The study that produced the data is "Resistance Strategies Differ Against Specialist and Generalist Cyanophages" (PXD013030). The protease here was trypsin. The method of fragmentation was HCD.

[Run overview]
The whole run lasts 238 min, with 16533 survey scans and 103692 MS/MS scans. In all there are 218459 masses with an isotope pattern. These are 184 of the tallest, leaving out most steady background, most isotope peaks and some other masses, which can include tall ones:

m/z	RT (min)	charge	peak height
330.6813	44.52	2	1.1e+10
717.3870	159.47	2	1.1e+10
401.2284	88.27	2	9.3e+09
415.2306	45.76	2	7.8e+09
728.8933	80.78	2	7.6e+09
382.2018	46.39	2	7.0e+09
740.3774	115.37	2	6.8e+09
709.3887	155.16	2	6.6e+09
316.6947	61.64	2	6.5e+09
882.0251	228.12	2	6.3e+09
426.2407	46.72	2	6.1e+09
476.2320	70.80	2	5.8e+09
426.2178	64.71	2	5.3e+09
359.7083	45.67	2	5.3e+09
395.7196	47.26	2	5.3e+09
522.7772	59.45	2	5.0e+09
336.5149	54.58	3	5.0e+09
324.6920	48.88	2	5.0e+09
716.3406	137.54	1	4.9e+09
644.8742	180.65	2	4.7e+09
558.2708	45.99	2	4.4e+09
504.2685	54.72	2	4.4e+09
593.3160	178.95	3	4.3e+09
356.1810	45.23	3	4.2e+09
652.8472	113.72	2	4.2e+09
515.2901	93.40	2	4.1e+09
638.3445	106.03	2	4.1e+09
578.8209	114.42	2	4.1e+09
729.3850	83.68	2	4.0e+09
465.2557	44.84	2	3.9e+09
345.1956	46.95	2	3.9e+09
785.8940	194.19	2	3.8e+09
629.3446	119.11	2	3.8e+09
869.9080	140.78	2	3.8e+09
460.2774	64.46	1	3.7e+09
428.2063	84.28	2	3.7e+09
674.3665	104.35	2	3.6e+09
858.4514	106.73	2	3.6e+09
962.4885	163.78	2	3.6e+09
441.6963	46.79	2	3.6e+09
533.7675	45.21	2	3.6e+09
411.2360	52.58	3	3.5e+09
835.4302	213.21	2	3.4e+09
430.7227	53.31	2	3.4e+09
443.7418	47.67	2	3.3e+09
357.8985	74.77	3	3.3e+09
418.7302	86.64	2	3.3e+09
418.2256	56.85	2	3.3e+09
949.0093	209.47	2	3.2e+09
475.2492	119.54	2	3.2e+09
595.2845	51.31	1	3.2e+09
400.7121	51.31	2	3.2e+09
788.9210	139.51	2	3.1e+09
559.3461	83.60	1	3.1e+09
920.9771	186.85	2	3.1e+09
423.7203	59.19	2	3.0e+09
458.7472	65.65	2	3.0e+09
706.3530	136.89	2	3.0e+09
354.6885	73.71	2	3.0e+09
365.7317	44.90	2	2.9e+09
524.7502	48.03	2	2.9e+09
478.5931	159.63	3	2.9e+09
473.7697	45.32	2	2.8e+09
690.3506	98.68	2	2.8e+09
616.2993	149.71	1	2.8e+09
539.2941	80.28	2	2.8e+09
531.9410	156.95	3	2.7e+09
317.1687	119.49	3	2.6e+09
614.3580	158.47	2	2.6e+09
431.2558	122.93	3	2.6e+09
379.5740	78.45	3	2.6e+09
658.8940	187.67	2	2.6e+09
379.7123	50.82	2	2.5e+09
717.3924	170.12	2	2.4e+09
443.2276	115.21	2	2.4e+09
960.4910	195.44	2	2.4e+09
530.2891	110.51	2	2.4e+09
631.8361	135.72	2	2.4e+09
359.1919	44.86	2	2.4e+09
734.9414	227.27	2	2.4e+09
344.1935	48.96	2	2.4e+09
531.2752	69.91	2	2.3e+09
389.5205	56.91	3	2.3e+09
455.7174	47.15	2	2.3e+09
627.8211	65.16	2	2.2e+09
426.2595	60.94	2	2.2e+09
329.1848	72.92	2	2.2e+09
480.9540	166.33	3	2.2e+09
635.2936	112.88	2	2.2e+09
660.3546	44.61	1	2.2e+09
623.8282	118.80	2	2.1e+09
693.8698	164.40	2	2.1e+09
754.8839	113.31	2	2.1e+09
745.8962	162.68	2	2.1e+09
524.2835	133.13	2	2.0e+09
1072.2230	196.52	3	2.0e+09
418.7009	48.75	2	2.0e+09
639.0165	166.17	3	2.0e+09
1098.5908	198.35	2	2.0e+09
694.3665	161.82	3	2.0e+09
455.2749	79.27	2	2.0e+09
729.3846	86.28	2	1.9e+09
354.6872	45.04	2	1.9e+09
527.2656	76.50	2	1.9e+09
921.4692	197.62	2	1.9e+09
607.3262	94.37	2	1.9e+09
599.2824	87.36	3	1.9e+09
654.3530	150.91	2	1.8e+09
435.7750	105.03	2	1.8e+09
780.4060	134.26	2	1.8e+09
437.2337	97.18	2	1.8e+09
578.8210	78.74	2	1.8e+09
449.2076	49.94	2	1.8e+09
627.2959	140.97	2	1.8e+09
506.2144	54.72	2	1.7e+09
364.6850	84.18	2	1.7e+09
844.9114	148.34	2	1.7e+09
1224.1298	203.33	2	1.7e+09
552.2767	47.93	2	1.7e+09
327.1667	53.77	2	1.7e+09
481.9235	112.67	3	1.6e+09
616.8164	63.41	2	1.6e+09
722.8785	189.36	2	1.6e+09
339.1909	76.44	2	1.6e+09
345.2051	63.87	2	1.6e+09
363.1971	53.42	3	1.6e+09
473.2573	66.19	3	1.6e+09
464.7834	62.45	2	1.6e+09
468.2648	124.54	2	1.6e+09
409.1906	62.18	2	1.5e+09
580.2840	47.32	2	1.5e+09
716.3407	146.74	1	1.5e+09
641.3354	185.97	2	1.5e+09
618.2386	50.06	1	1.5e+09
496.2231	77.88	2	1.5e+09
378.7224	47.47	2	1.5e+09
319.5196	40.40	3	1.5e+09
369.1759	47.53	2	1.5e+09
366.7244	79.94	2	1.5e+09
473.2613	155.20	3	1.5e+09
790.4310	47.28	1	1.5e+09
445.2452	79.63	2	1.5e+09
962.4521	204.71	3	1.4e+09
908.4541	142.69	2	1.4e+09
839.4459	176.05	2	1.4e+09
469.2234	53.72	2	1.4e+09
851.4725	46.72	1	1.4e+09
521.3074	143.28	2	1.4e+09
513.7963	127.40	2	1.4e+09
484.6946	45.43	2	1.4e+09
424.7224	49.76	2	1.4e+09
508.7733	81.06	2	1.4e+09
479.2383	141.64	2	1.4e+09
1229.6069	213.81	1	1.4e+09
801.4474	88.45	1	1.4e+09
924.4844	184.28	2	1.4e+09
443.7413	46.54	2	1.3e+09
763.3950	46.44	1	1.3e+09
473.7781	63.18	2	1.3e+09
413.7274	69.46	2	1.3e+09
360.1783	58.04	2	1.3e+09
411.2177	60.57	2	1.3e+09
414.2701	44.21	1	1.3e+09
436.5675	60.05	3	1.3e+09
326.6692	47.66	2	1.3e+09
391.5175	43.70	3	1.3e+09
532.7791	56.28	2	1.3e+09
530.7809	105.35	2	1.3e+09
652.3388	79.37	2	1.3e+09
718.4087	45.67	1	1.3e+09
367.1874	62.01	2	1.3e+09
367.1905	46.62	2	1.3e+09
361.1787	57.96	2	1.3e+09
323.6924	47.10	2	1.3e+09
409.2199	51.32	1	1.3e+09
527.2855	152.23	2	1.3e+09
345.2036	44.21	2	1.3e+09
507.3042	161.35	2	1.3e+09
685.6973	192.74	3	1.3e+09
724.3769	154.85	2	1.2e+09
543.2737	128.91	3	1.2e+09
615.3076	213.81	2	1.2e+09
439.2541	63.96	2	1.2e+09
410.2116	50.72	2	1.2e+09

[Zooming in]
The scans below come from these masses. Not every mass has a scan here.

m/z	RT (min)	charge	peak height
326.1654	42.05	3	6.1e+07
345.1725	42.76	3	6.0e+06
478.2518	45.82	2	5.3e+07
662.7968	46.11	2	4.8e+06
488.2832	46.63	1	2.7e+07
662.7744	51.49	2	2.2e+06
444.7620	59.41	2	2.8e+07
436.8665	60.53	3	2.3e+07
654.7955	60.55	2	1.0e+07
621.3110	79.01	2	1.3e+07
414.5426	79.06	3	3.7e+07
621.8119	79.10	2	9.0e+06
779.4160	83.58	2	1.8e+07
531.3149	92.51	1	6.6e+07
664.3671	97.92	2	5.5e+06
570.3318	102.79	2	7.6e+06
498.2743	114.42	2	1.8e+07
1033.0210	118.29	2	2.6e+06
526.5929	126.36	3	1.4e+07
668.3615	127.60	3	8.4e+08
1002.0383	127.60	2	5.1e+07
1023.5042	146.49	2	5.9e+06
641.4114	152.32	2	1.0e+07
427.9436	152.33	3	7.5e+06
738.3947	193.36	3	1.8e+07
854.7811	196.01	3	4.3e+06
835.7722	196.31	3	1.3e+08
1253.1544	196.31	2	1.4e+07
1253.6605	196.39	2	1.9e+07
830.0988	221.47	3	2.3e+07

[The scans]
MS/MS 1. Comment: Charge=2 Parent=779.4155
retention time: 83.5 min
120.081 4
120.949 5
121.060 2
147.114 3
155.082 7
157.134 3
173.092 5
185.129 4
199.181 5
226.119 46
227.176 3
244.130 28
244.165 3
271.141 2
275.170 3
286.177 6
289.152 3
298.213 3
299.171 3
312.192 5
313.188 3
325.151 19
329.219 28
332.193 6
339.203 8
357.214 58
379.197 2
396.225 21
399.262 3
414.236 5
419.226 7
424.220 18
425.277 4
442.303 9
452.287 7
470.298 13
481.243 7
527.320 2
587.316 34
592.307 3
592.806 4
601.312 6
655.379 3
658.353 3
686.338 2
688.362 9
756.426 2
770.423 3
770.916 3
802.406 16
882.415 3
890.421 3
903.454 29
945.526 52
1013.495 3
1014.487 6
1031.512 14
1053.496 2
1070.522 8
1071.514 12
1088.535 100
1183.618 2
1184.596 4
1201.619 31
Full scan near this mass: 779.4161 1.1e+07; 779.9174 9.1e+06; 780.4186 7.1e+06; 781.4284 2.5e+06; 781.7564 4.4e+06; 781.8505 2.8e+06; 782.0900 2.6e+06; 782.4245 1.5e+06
Fragment matches:
y1	147.11
y3	275.17
y4	332.19
y5	419.23
y7	587.32
y8	688.36
y9	802.41
y10	903.45
y11	1031.51
y12	1088.54
y13	1201.62
y13++	601.31
b2	173.09
b3	244.13
b4	357.21
b5	470.30
b6	527.32
b7	655.38
b8	756.43
y11-H2O	1013.50
y11-NH3	1014.49
y12-H2O	1070.52
y12-NH3	1071.51
y13-H2O	1183.62
y13-NH3	1184.60
y13-H2O++	592.31
b2-H2O	155.08
b3-H2O	226.12
b4-H2O	339.20
b5-H2O	452.29
a4	329.22
a5	442.30
internal-AL-CO	157.13
internal-AL	185.13
internal-LI-CO	199.18
internal-LI	227.18
internal-TAL	286.18
internal-ALI	298.21
internal-IGQ	299.17
internal-TALI	399.26
y13-H2O++ 13C	592.81
Candidates, best first:
- ATALIGQTNTPASGGAK (confidence 0.99)

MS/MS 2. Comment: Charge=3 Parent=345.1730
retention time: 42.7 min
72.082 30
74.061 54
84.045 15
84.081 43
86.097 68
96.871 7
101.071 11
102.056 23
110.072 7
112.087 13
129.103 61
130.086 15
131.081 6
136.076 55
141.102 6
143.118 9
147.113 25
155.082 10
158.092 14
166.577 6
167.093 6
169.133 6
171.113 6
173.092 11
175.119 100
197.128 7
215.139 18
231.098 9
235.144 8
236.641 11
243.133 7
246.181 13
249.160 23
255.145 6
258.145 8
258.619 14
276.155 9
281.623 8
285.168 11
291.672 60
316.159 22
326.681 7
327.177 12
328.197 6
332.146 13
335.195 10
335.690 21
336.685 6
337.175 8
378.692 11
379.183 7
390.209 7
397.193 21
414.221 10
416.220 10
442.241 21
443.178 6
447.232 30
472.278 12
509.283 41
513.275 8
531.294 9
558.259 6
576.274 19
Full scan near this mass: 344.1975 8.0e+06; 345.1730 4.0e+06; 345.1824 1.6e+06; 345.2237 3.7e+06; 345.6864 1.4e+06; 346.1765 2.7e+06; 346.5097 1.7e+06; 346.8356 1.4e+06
Fragment matches:
y1	147.11
y1++	74.06
y2	276.16
y4	472.28
y4++	236.64
b2	332.15
b2++	166.58
b3++	231.10
b4++	281.62
y1-H2O	129.10
y1-NH3	130.09
y2-H2O	258.15
b3-H2O	443.18
a1	167.09
immonium V	72.08
immonium E-H2O	84.05
immonium K-NH3	84.08
immonium E	102.06
immonium H	110.07
Candidates, best first:
- (cam)-HHETPVEK (confidence 0.25)
- HH(cam)ETPVEK (confidence 0.15)
- H(cam)HETPVEK (confidence 0.10)
Localization is not certain.

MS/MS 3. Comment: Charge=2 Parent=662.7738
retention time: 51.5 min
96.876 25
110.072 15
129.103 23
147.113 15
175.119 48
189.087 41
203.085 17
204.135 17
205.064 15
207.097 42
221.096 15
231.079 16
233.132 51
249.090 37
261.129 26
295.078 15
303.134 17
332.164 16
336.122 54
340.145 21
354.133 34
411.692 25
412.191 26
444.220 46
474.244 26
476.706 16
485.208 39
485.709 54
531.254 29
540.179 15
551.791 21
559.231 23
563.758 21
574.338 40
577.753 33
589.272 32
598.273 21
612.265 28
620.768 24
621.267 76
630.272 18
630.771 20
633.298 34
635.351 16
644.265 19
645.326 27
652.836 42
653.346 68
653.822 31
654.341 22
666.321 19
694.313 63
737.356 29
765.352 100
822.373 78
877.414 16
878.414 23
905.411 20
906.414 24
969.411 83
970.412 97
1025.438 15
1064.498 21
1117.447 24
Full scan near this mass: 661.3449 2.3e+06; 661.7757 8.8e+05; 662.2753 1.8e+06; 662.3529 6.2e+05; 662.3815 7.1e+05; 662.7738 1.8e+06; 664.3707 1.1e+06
Fragment matches: none made
Candidates, best first: unassigned

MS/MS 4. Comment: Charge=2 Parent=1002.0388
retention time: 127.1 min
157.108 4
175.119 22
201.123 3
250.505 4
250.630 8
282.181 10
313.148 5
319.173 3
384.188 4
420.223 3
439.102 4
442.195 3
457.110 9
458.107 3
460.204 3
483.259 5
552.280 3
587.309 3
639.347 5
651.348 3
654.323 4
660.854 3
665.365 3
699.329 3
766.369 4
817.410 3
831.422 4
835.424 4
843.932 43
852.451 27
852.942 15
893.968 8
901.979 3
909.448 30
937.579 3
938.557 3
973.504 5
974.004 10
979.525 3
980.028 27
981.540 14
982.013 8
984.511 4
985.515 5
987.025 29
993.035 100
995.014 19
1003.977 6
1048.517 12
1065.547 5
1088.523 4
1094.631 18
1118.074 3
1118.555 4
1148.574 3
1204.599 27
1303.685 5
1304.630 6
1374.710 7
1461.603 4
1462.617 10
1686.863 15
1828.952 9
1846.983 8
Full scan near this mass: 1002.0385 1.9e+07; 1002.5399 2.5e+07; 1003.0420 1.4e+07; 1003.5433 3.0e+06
Fragment matches:
y1	175.12
y3	319.17
y4	420.22
y6	654.32
y9	909.45
y10	1065.55
y13++	660.85
y17++	852.45
y18++	901.98
b2	201.12
b11	1094.63
b19	1828.95
y1-H2O	157.11
y10-NH3	1048.52
y12-NH3	1204.60
y13-NH3	1303.69
y14-NH3	1374.71
y17-NH3	1686.86
y17-NH3++	843.93
b3-H2O	282.18
b7-H2O	665.37
precursor-H2O++	993.04
internal-PSQ	313.15
internal-PSQA	384.19
internal-PSQAV	483.26
Candidates, best first:
- ISVPSQAVGVRPSASFTSGR (confidence 0.90)

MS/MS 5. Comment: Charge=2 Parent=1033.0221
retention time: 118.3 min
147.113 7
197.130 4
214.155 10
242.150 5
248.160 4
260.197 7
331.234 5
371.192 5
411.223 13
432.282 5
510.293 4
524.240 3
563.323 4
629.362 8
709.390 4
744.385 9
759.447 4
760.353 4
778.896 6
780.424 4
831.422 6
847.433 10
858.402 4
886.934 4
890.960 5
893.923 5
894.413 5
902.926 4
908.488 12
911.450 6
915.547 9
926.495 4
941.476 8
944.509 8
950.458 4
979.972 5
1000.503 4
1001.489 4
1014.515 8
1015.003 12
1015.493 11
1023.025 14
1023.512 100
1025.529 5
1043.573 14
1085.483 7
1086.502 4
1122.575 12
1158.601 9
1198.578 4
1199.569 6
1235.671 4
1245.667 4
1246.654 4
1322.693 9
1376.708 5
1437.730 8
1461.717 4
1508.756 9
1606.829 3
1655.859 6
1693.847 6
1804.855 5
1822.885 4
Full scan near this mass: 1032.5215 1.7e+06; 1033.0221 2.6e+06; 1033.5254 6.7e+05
Fragment matches:
y1	147.11
y2	260.20
y3	331.23
y4	432.28
y5	563.32
y7	759.45
y8	915.55
y11	1245.67
y12	1376.71
y16++	911.45
b2	242.15
b3	371.19
y16-NH3	1804.86
y16-NH3++	902.93
b15-NH3++	858.40
b17-NH3++	950.46
a2	214.16
precursor-H2O++	1023.03
precursor-NH3++	1023.51
internal-PV	197.13
Candidates, best first:
- QIESTQMNTDRPVMTALK with an M+2 precursor (confidence 0.98)

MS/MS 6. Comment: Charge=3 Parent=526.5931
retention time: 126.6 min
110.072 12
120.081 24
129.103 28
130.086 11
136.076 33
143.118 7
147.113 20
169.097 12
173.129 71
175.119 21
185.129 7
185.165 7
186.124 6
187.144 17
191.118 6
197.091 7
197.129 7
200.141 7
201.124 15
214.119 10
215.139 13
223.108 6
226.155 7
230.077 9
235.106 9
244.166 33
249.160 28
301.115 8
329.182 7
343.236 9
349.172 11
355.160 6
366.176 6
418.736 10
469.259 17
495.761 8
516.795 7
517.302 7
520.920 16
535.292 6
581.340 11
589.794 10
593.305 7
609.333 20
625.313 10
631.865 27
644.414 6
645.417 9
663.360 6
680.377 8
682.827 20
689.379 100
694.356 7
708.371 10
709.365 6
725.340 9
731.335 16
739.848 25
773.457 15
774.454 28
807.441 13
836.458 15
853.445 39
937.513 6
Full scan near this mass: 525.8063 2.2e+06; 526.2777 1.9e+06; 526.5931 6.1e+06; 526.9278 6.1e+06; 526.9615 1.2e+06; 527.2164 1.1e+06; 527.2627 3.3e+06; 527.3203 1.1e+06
Fragment matches:
y1	147.11
y3	349.17
y7	853.45
y8++	495.76
y10++	589.79
y11++	625.31
y12++	682.83
y13++	739.85
b2	214.12
y1-H2O	129.10
y1-NH3	130.09
y13-NH3++	731.34
b2-NH3	197.09
a2	186.12
precursor-NH3+++	520.92
internal-NDA	301.12
immonium H	110.07
immonium F	120.08
Candidates, best first:
- VNDATSHPFFLSDK (confidence 0.99)

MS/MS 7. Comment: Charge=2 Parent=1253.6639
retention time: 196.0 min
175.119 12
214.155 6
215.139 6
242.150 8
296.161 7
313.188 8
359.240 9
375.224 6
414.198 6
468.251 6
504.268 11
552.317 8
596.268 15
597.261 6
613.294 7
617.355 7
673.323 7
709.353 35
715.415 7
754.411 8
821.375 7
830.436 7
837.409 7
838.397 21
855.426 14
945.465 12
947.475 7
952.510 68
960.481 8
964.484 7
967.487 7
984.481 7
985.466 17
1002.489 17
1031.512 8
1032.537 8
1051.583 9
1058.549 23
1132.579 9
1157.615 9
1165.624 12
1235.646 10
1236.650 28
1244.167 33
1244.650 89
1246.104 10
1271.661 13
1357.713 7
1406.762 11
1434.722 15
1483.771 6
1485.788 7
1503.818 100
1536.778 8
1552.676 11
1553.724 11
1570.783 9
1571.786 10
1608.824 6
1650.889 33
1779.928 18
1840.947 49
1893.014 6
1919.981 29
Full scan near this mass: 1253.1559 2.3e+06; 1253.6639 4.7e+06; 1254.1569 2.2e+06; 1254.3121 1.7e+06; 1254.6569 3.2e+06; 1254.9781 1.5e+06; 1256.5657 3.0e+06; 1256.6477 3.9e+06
Fragment matches:
y3	375.22
y4	504.27
y5	617.36
y6	754.41
y8	952.51
y9	1051.58
y10	1165.62
y11	1236.65
y13	1406.76
y14	1503.82
y15	1650.89
y16	1779.93
y17	1893.01
y19++	1032.54
y21++	1132.58
b2	242.15
b3	313.19
b6	613.29
b8	855.43
b9	1002.49
b3-NH3	296.16
b6-NH3	596.27
b7-NH3	709.35
b8-H2O	837.41
b8-NH3	838.40
b9-H2O	984.48
b9-NH3	985.47
b15-NH3	1536.78
a2	214.16
precursor-NH3++	1244.65
internal-EGNL	414.20
internal-PGLANV	552.32
Candidates, best first:
- QLAEGNLEFPGLANVPTHLELDK with an M+1 precursor (confidence 0.99)

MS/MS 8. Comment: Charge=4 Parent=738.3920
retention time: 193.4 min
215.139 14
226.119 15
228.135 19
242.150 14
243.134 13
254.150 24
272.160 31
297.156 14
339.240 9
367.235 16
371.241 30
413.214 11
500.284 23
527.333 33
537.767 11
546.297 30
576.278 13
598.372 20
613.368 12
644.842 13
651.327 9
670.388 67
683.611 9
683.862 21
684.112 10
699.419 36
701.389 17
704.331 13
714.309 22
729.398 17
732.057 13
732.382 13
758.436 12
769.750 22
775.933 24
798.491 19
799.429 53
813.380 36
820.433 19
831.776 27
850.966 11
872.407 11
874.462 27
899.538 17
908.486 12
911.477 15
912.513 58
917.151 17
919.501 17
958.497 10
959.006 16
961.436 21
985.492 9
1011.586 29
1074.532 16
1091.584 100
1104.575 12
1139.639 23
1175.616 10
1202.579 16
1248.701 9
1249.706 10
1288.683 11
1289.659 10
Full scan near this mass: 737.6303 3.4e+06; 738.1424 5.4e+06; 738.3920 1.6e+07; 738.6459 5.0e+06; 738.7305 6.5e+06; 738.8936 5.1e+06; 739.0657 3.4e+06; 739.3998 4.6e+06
Fragment matches:
y14++	775.93
y20+++	732.06
y21+++	769.75
y22+++	831.78
y23+++	874.46
y24+++	917.15
Candidates, best first:
- SLQQWLDRPSSTPPESNPVKDLLSVR with an M+1 precursor (confidence 0.35)

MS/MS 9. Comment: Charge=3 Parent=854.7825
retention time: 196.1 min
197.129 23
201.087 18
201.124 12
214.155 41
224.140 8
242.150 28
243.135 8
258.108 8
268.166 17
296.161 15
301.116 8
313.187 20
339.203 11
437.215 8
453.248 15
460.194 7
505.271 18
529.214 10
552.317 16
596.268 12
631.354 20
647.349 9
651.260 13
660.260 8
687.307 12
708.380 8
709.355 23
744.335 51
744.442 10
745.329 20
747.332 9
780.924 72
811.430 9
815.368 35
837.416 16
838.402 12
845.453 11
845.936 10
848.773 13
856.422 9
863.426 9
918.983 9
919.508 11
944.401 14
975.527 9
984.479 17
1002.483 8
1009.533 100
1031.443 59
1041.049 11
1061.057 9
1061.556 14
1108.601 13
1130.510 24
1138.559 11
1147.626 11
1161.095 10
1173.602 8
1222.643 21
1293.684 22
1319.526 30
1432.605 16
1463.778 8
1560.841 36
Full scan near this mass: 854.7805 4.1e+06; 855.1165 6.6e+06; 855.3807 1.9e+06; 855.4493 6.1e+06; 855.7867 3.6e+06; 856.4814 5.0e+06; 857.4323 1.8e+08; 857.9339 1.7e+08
Fragment matches:
y6	811.43
y8	1009.53
y8++	505.27
y9	1108.60
y10	1222.64
y11	1293.68
y11++	647.35
y13	1463.78
y14	1560.84
y14++	780.92
y16++	918.98
y17++	975.53
y19++	1061.06
y21++	1161.10
b2	242.15
b3	313.19
b9	1002.48
y15-H2O++	845.45
y15-NH3++	845.94
b2-H2O	224.14
b3-NH3	296.16
b6-NH3	596.27
b7-NH3	709.36
b8-H2O	837.42
b8-NH3	838.40
b9-H2O	984.48
b11-H2O	1138.56
a2	214.16
precursor-H2O+++	848.77
internal-VP	197.13
internal-AE	201.09
internal-LE	243.14
internal-AEG	258.11
internal-PGL	268.17
internal-EGN	301.12
internal-PGLA	339.20
internal-H(cam)LE	437.22
internal-PGLAN	453.25
internal-PGLANV	552.32
y19++ 13C	1061.56
Candidates, best first:
- QLAEGNLEFPGLANVPTH(cam)LELDK (confidence 0.50)
- QLAEGNLEFPGLANVPTHLE(cam)LDK (confidence 0.10)
- QLAEGNLEFPGLANVPTHLELD(cam)K (confidence 0.10)
Localization is not certain.

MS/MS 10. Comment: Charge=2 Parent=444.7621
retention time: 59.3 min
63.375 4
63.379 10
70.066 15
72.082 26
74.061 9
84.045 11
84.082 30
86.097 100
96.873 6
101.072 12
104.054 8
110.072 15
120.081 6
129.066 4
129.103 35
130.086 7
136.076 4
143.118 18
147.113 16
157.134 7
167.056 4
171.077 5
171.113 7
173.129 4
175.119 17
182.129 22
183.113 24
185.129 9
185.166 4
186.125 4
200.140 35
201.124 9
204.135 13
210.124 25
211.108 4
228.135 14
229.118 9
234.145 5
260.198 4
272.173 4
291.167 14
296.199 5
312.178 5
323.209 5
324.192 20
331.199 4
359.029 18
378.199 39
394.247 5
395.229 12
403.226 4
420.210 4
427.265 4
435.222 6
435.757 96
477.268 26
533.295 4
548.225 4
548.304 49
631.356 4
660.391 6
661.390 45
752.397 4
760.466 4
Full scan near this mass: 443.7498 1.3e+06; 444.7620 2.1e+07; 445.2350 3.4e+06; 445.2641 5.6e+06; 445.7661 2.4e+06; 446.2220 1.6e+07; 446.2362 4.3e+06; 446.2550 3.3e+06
Fragment matches:
y1	147.11
y2	204.14
y3	291.17
y4	378.20
y5	477.27
y6	548.30
y7	661.39
y7++	331.20
y8	760.47
b2	228.14
y1-H2O	129.10
y1-NH3	130.09
y2-H2O	186.13
b2-H2O	210.12
b2-NH3	211.11
b3-H2O	323.21
b3-NH3	324.19
b4-H2O	394.25
b4-NH3	395.23
a1	101.07
a2	200.14
precursor-H2O++	435.76
internal-AV-CO	143.12
internal-IA-CO	157.13
internal-AV	171.11
internal-IA	185.13
immonium V	72.08
immonium Q-NH3	84.05
immonium K-NH3	84.08
immonium L/I	86.10
Candidates, best first:
- QVIAVSSGK (confidence 0.99)

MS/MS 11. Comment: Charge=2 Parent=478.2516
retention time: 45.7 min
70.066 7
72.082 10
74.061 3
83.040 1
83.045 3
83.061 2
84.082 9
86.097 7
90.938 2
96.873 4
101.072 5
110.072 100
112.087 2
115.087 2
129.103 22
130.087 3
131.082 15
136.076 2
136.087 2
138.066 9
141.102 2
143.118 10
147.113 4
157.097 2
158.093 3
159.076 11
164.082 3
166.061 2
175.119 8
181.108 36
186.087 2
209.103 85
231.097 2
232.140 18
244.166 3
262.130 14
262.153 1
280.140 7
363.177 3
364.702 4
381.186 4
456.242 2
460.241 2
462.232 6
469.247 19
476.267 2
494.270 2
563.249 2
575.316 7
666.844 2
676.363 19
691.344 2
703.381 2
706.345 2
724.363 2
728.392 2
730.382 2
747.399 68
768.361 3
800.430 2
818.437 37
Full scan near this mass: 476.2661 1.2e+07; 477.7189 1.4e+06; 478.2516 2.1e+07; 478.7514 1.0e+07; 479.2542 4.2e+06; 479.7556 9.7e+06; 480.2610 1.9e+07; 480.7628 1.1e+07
Fragment matches:
y1	175.12
y2	232.14
y4	462.23
y5	575.32
y6	676.36
y7	747.40
y8	818.44
b2	209.10
b3	280.14
b4	381.19
b5	494.27
b7	724.36
y1-NH3	158.09
y8-H2O	800.43
b3-H2O	262.13
b4-H2O	363.18
b5-H2O	476.27
b7-H2O	706.35
a2	181.11
precursor-H2O++	469.25
internal-TE	231.10
immonium T	74.06
immonium L/I	86.10
immonium H	110.07
immonium R-NH3	112.09
Candidates, best first:
- HAATITEGR (confidence 0.99)

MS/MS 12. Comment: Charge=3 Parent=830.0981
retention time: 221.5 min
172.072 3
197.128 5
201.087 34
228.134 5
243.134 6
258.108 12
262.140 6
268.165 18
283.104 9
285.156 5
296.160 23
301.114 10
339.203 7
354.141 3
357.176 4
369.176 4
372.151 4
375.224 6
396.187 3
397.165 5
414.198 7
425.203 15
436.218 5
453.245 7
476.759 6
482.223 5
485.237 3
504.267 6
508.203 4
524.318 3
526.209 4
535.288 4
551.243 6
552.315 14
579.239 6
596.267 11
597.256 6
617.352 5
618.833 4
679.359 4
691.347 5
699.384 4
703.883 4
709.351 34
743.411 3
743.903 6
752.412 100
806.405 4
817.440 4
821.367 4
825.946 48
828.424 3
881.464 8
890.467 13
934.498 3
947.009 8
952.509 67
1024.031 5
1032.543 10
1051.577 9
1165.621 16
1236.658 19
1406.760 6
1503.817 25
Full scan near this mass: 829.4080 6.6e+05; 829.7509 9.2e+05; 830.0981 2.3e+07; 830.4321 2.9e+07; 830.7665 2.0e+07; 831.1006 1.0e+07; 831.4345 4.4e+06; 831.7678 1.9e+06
Fragment matches:
y2	262.14
y3	375.22
y4	504.27
y5	617.35
y8	952.51
y8++	476.76
y9	1051.58
y10	1165.62
y11	1236.66
y11++	618.83
y13	1406.76
y13++	703.88
y14	1503.82
y14++	752.41
y15++	825.95
y16++	890.47
y17++	947.01
y19++	1032.54
b3	296.16
b4	425.20
b5	482.22
b6	596.27
b7	709.35
y8-H2O	934.50
y14-H2O++	743.41
y14-NH3++	743.90
y15-NH3++	817.44
y16-H2O++	881.46
y19-NH3++	1024.03
b6-NH3	579.24
b7-H2O	691.35
b8-NH3	821.37
a2	197.13
a3	268.17
internal-GN	172.07
internal-AE	201.09
internal-NL	228.13
internal-LE	243.13
internal-AEG	258.11
internal-EGN-H2O	283.10
internal-GNL	285.16
internal-EGN	301.11
internal-PGLA	339.20
internal-NLE	357.18
internal-AEGN	372.15
internal-EGNL	414.20
internal-PGLAN	453.25
internal-PGLANV	552.32
Candidates, best first:
- (pyro)-QLAEGNLEFPGLANVPTHLELDK (confidence 0.99)

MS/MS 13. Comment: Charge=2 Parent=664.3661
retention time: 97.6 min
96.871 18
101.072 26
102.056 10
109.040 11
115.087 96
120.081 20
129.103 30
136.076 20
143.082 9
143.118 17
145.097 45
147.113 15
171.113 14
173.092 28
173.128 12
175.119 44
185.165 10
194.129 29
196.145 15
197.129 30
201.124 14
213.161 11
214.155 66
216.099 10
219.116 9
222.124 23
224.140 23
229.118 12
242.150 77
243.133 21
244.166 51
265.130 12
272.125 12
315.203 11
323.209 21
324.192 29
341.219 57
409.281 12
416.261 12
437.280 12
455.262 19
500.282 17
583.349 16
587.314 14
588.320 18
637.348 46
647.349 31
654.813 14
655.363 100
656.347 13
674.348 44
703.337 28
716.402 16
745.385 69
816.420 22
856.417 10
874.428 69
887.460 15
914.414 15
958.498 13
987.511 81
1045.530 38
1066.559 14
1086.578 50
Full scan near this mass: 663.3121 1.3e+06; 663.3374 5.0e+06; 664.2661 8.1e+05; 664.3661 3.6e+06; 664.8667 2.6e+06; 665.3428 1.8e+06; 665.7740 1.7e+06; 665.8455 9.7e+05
Fragment matches:
y1	147.11
y2	244.17
y3	315.20
y6	500.28
y7	587.31
y8	674.35
y9	745.39
y10	874.43
y11	987.51
y12	1086.58
b2	242.15
b3	341.22
b5	583.35
y1-H2O	129.10
y10-H2O	856.42
b2-H2O	224.14
b3-H2O	323.21
b3-NH3	324.19
b4-NH3	437.28
b12-H2O	1066.56
a1	101.07
a2	214.16
precursor-H2O++	655.36
internal-AA-CO	115.09
internal-AA	143.08
internal-LV-CO	185.17
internal-LV	213.16
internal-LE	243.13
immonium E	102.06
Candidates, best first:
- QLVLEASSGGAAPK (confidence 0.99)

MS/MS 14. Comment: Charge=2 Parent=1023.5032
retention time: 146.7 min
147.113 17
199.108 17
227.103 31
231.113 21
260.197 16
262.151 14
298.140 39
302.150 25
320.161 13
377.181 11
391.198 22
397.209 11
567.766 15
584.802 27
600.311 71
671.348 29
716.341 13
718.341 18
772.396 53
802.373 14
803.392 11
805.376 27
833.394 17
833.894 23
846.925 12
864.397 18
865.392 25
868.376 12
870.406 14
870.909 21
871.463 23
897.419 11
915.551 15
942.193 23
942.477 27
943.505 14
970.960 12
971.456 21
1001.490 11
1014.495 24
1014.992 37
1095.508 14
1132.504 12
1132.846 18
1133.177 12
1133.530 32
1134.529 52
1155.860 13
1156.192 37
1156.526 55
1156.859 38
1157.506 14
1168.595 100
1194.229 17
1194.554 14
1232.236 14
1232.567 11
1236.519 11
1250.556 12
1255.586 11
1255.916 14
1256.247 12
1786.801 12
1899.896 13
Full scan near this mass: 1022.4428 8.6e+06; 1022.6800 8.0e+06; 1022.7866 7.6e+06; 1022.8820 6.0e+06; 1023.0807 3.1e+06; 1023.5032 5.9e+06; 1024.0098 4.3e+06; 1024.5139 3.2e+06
Fragment matches:
y1	147.11
y2	260.20
y8	915.55
y15++	846.93
b16	1786.80
b17	1899.90
precursor-H2O++	1014.50
precursor-NH3++	1014.99
Candidates, best first:
- (pyro)-QIESTQMNTDRPVMTALK (confidence 0.90)

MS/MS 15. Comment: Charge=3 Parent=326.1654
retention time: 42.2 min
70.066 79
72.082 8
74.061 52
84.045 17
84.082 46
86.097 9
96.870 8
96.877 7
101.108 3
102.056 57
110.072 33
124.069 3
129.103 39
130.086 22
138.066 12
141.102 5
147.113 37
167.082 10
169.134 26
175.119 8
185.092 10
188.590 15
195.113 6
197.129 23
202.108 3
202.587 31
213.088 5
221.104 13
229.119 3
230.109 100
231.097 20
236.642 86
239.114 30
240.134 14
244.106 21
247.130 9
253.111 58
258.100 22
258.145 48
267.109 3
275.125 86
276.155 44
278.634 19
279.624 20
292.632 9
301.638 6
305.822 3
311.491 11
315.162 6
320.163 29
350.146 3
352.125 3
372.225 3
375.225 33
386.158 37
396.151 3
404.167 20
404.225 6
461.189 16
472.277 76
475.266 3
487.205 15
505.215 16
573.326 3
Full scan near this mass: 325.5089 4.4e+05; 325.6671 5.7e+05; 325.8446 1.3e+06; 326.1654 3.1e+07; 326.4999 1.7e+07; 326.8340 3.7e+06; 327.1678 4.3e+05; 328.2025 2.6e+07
Fragment matches:
y1	147.11
y1++	74.06
y2	276.16
y3	375.23
y4	472.28
y4++	236.64
y5	573.33
b2	275.13
b2++	138.07
b3	404.17
b3++	202.59
b4	505.22
b4++	253.11
b5++	301.64
y1-H2O	129.10
y1-NH3	130.09
y2-H2O	258.15
b3-H2O	386.16
b4-H2O	487.21
b4-H2O++	244.11
b5-H2O++	292.63
a2	247.13
precursor-H2O+++	320.16
internal-PV-CO	169.13
internal-PV	197.13
internal-ET-H2O	213.09
internal-VE	229.12
internal-ET	231.10
internal-HE-CO	239.11
internal-HE	267.11
immonium P	70.07
immonium V	72.08
immonium E-H2O	84.05
immonium K-NH3	84.08
immonium K	101.11
immonium E	102.06
immonium H	110.07
Candidates, best first:
- HHETPVEK (confidence 0.90)

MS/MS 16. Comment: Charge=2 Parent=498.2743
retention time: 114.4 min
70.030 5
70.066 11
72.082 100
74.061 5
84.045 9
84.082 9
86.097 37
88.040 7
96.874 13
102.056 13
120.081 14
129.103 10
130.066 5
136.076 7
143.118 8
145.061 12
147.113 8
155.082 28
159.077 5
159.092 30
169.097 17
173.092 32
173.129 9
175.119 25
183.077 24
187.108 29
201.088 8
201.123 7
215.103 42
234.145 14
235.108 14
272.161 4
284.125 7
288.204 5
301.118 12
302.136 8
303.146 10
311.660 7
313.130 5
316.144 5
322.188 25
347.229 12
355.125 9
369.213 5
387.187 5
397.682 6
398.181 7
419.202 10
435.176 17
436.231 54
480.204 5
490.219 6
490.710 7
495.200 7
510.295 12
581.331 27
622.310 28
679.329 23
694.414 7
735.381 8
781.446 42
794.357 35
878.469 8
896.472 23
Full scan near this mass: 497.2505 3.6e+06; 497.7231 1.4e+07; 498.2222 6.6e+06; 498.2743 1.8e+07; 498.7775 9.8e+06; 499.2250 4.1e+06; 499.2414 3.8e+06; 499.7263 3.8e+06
Fragment matches:
y1	147.11
y2	234.15
y3	347.23
y4	510.30
y5	581.33
y6	694.41
y7	781.45
y8	896.47
b2	215.10
b3	302.14
y1-H2O	129.10
y8-H2O	878.47
b3-H2O	284.13
a2	187.11
internal-SLA	272.16
internal-DSLA	387.19
immonium V	72.08
immonium K-NH3	84.08
immonium L/I	86.10
immonium D	88.04
immonium Y	136.08
Candidates, best first:
- VDSLAYLSK (confidence 0.99)

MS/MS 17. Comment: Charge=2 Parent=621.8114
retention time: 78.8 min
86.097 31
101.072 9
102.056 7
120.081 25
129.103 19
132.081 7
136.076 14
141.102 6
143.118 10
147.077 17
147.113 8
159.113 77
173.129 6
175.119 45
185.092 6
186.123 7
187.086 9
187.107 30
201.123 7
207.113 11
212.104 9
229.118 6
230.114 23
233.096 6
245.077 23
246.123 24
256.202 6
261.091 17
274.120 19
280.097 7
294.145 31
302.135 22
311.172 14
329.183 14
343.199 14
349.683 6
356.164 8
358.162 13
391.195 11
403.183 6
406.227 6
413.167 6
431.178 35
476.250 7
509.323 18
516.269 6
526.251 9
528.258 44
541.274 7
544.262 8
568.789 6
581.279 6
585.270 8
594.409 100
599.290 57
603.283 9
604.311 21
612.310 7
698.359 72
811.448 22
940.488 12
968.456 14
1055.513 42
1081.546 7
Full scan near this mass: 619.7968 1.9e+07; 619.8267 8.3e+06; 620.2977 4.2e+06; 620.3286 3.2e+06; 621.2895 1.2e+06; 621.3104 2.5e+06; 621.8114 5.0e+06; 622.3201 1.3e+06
Fragment matches:
y1	175.12
y3	391.20
y4	528.26
y5	599.29
y6	698.36
y6++	349.68
y7	811.45
y7++	406.23
y8	940.49
y9	1055.51
b2	187.11
b3	302.14
b4	431.18
b5	544.26
y5-H2O	581.28
y10-H2O++	568.79
b4-H2O	413.17
b5-H2O	526.25
a2	159.11
a4	403.18
a5	516.27
precursor-H2O++	612.31
internal-DE	245.08
internal-DEI	358.16
immonium L/I	86.10
immonium E	102.06
Candidates, best first:
- SVDEIVAHTDR with an M+1 precursor (confidence 0.99)

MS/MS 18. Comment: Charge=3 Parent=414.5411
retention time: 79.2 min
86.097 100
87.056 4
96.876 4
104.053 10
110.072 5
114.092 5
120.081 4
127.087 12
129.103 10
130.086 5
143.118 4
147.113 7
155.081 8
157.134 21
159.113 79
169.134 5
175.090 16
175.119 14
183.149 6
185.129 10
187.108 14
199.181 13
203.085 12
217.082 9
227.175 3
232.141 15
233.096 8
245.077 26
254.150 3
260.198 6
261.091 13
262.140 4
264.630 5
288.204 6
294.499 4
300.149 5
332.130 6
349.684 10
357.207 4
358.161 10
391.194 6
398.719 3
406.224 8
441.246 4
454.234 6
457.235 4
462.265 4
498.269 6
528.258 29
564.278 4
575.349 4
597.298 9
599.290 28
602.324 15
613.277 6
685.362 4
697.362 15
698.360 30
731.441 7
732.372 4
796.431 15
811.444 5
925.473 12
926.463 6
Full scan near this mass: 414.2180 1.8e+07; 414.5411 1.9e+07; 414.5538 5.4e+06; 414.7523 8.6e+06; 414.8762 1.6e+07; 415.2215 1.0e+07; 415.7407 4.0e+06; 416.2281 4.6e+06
Fragment matches:
y1	175.12
y3	391.19
y4	528.26
y4++	264.63
y5	599.29
y5++	300.15
y6	698.36
y6++	349.68
y7	811.44
y7++	406.22
b2	187.11
a2	159.11
internal-TD	217.08
internal-DE	245.08
internal-DEI	358.16
immonium L/I	86.10
immonium H	110.07
Candidates, best first:
- SVDEIVAHTDR (confidence 0.99)
Probable co-eluting peptide: IAMEVAQHVDK/3 at m/z 414.22, with y1 147.11, b2 185.13, y2 262.14, y4 498.27, y6 697.36, y7 796.43, y8 925.47

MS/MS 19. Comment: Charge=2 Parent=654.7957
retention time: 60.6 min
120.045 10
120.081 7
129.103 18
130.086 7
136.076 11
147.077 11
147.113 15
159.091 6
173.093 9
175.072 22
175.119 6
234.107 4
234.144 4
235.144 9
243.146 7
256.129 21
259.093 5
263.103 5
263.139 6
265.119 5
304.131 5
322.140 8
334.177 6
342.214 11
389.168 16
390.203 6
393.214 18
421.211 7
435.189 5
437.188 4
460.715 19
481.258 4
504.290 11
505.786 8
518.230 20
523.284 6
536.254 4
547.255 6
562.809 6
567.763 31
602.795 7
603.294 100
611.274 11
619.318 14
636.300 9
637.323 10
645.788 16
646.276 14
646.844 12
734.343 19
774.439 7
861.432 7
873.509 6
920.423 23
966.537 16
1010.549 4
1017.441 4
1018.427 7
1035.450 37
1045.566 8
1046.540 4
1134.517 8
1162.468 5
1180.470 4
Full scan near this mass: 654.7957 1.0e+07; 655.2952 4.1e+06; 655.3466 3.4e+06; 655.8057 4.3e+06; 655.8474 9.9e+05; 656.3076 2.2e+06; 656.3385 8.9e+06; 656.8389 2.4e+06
Fragment matches:
y1	147.11
y2	234.14
y4	504.29
y5	619.32
y6	734.34
y7	920.42
y7++	460.72
y8	1035.45
y8++	518.23
y9	1134.52
y9++	567.76
y10++	611.27
b2	175.07
b4	389.17
b10	1162.47
y1-H2O	129.10
y1-NH3	130.09
y8-H2O	1017.44
y8-NH3	1018.43
b3-H2O	256.13
a2	147.08
precursor-H2O++	645.79
precursor-NH3++	646.28
immonium W	159.09
Candidates, best first:
- SSVDWDDRNSK (confidence 0.99)

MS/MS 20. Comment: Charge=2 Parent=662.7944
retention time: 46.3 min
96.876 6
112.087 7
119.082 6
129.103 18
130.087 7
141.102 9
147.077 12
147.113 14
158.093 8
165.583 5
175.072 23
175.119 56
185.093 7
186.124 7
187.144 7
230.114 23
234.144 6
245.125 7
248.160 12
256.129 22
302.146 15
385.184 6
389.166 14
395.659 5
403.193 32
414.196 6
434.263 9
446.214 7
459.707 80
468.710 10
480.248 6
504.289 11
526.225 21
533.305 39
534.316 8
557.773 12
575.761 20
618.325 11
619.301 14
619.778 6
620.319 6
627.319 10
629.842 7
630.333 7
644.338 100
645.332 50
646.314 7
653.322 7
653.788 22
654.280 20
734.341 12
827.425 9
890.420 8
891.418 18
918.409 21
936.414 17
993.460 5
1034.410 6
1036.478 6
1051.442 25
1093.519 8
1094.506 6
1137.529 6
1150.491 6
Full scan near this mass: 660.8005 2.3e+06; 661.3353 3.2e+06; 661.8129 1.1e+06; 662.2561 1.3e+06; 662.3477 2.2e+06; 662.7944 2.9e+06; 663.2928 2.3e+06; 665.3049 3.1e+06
Relative to scan 19, this peptide measures about 16.00 Da heavier. Recurring here: that scan's b2, b4, y1, y2, y4 and y6. Shifted by that mass, divided by the ion's charge: scan 19's y7 to 936.41, y7++ to 468.71, y8 to 1051.44, y8++ to 526.23, y9++ to 575.76.
Fragment matches:
y1	147.11
y2	234.14
y4	504.29
y6	734.34
y7	936.41
y7++	468.71
y8	1051.44
y8++	526.23
y9++	575.76
b2	175.07
b4	389.17
y1-H2O	129.10
y1-NH3	130.09
y7-H2O	918.41
y7-H2O++	459.71
y8-NH3	1034.41
b3-H2O	256.13
a2	147.08
precursor-H2O++	653.79
precursor-NH3++	654.28
immonium R-NH3	112.09
Candidates, best first:
- SSVDW(ox)DDRNSK (confidence 0.90)

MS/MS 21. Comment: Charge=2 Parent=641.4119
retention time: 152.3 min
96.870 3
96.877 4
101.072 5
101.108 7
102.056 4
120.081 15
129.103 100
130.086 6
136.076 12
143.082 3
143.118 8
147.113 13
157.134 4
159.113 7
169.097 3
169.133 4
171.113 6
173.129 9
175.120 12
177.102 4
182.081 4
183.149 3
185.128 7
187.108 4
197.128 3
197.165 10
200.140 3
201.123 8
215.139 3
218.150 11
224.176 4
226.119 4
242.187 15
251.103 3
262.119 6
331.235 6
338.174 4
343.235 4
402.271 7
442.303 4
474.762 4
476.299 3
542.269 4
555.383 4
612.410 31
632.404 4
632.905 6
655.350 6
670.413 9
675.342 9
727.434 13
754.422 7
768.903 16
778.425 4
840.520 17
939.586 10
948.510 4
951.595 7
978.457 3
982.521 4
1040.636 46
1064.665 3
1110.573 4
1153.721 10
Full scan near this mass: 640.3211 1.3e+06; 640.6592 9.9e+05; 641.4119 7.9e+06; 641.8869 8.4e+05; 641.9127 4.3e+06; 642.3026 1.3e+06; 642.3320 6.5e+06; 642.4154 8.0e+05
Fragment matches:
y1	147.11
y2	218.15
y3	331.24
y4	402.27
y6	612.41
y7	727.43
y8	840.52
y9	939.59
y10	1040.64
y11	1153.72
b2	242.19
b3	343.24
b4	442.30
b5	555.38
b6	670.41
b9	951.60
b9++	476.30
b10	1064.67
y1-H2O	129.10
y1-NH3	130.09
y2-H2O	200.14
y2-NH3	201.12
b2-H2O	224.18
a1	101.11
precursor-H2O++	632.40
precursor-NH3++	632.91
internal-IA-CO	157.13
internal-IA	185.13
internal-IT-H2O	197.13
internal-IT	215.14
Candidates, best first:
- KITVLDPIALAK (confidence 0.99)

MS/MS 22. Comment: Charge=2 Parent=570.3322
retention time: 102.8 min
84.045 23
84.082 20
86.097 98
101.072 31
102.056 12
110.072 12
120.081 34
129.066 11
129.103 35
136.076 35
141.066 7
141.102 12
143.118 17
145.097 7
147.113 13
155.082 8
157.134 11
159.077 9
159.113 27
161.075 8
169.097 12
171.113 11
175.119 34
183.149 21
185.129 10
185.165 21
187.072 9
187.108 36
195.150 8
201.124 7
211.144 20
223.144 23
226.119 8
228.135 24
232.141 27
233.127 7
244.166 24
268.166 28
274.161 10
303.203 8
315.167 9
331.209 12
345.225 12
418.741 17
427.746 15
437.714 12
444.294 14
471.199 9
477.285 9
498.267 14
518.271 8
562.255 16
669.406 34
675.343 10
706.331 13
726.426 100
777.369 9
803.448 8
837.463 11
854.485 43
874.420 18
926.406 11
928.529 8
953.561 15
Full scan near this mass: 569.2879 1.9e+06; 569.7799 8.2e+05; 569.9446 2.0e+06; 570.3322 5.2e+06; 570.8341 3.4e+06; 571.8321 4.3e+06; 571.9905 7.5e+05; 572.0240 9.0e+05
Fragment matches:
y1	175.12
y2	232.14
y3	331.21
y4	444.29
y6	669.41
y7	726.43
y8	854.49
y8++	427.75
y9	953.56
y9++	477.29
b2	187.11
y8-NH3	837.46
b2-H2O	169.10
b3-H2O	268.17
a2	159.11
internal-GP	155.08
internal-PQ	226.12
internal-VQ	228.14
internal-SVQ	315.17
immonium Q-NH3	84.05
immonium L/I	86.10
immonium Q	101.07
Candidates, best first:
- VSVQGPQLVGR (confidence 0.99)

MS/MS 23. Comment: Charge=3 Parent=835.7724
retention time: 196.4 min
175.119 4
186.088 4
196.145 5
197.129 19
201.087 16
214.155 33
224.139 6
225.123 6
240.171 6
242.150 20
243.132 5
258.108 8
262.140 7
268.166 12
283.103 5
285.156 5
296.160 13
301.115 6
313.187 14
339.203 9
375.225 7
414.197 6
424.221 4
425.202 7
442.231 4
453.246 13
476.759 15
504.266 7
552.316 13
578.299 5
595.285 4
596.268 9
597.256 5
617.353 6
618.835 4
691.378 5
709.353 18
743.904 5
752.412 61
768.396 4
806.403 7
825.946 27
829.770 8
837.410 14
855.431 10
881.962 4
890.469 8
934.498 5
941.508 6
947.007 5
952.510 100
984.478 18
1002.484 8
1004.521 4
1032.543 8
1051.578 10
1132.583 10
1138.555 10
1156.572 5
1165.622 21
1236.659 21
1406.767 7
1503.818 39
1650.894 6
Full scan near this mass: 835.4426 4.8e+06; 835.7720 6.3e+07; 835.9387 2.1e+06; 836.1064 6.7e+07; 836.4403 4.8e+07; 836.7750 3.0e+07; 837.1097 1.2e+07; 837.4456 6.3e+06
Compared with scan 12, the neutral mass is about 17.02 Da heavier. Recurring here: that scan's y11++, y13, y14, y14++, y15++, y16++, y17++ and y19++. Moved by the same mass: scan 12's b3 to 313.19, b4 to 442.23.
Fragment matches:
y2	262.14
y3	375.23
y4	504.27
y5	617.35
y8	952.51
y8++	476.76
y9	1051.58
y10	1165.62
y11	1236.66
y11++	618.84
y13	1406.77
y14	1503.82
y14++	752.41
y15	1650.89
y15++	825.95
y16++	890.47
y17++	947.01
y19++	1032.54
y21++	1132.58
b2	242.15
b3	313.19
b4	442.23
b9	1002.48
b11	1156.57
y8-H2O	934.50
y14-NH3++	743.90
y16-NH3++	881.96
b2-H2O	224.14
b2-NH3	225.12
b3-NH3	296.16
b4-H2O	424.22
b4-NH3	425.20
b6-H2O	595.29
b6-NH3	596.27
b7-NH3	709.35
b8-H2O	837.41
b9-H2O	984.48
b11-H2O	1138.56
a2	214.16
precursor-H2O+++	829.77
internal-AN	186.09
internal-VP	197.13
internal-AE	201.09
internal-LE	243.13
internal-AEG	258.11
internal-PGL	268.17
internal-EGN-H2O	283.10
internal-GNL	285.16
internal-EGN	301.12
internal-PGLA	339.20
internal-EGNL	414.20
internal-PGLAN	453.25
internal-PGLANV	552.32
internal-PTHLEL	691.38
Candidates, best first:
- QLAEGNLEFPGLANVPTHLELDK (confidence 0.99)

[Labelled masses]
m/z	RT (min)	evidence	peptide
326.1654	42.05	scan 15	HHETPVEK
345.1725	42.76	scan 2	(cam)-HHETPVEK (only a guess)
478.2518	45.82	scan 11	HAATITEGR
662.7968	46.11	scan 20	SSVDW(ox)DDRNSK
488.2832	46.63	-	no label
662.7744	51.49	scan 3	no label
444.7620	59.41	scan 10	QVIAVSSGK
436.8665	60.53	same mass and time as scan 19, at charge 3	SSVDWDDRNSK
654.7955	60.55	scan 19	SSVDWDDRNSK
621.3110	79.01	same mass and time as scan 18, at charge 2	SVDEIVAHTDR
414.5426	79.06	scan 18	SVDEIVAHTDR
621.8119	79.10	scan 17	SVDEIVAHTDR with an M+1 precursor
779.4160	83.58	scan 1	ATALIGQTNTPASGGAK
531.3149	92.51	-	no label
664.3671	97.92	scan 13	QLVLEASSGGAAPK
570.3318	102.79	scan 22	VSVQGPQLVGR
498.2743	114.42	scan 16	VDSLAYLSK
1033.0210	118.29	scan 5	QIESTQMNTDRPVMTALK with an M+2 precursor
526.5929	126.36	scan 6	VNDATSHPFFLSDK
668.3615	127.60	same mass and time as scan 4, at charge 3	ISVPSQAVGVRPSASFTSGR
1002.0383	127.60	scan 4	ISVPSQAVGVRPSASFTSGR
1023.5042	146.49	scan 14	(pyro)-QIESTQMNTDRPVMTALK
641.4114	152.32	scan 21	KITVLDPIALAK
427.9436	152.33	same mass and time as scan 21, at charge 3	KITVLDPIALAK
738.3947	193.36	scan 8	SLQQWLDRPSSTPPESNPVKDLLSVR with an M+1 precursor (only a guess)
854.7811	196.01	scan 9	QLAEGNLEFPGLANVPTH(cam)LELDK (uncertain)
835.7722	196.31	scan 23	QLAEGNLEFPGLANVPTHLELDK
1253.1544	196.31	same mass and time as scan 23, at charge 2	QLAEGNLEFPGLANVPTHLELDK
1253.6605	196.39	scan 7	QLAEGNLEFPGLANVPTHLELDK with an M+1 precursor
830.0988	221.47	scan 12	(pyro)-QLAEGNLEFPGLANVPTHLELDK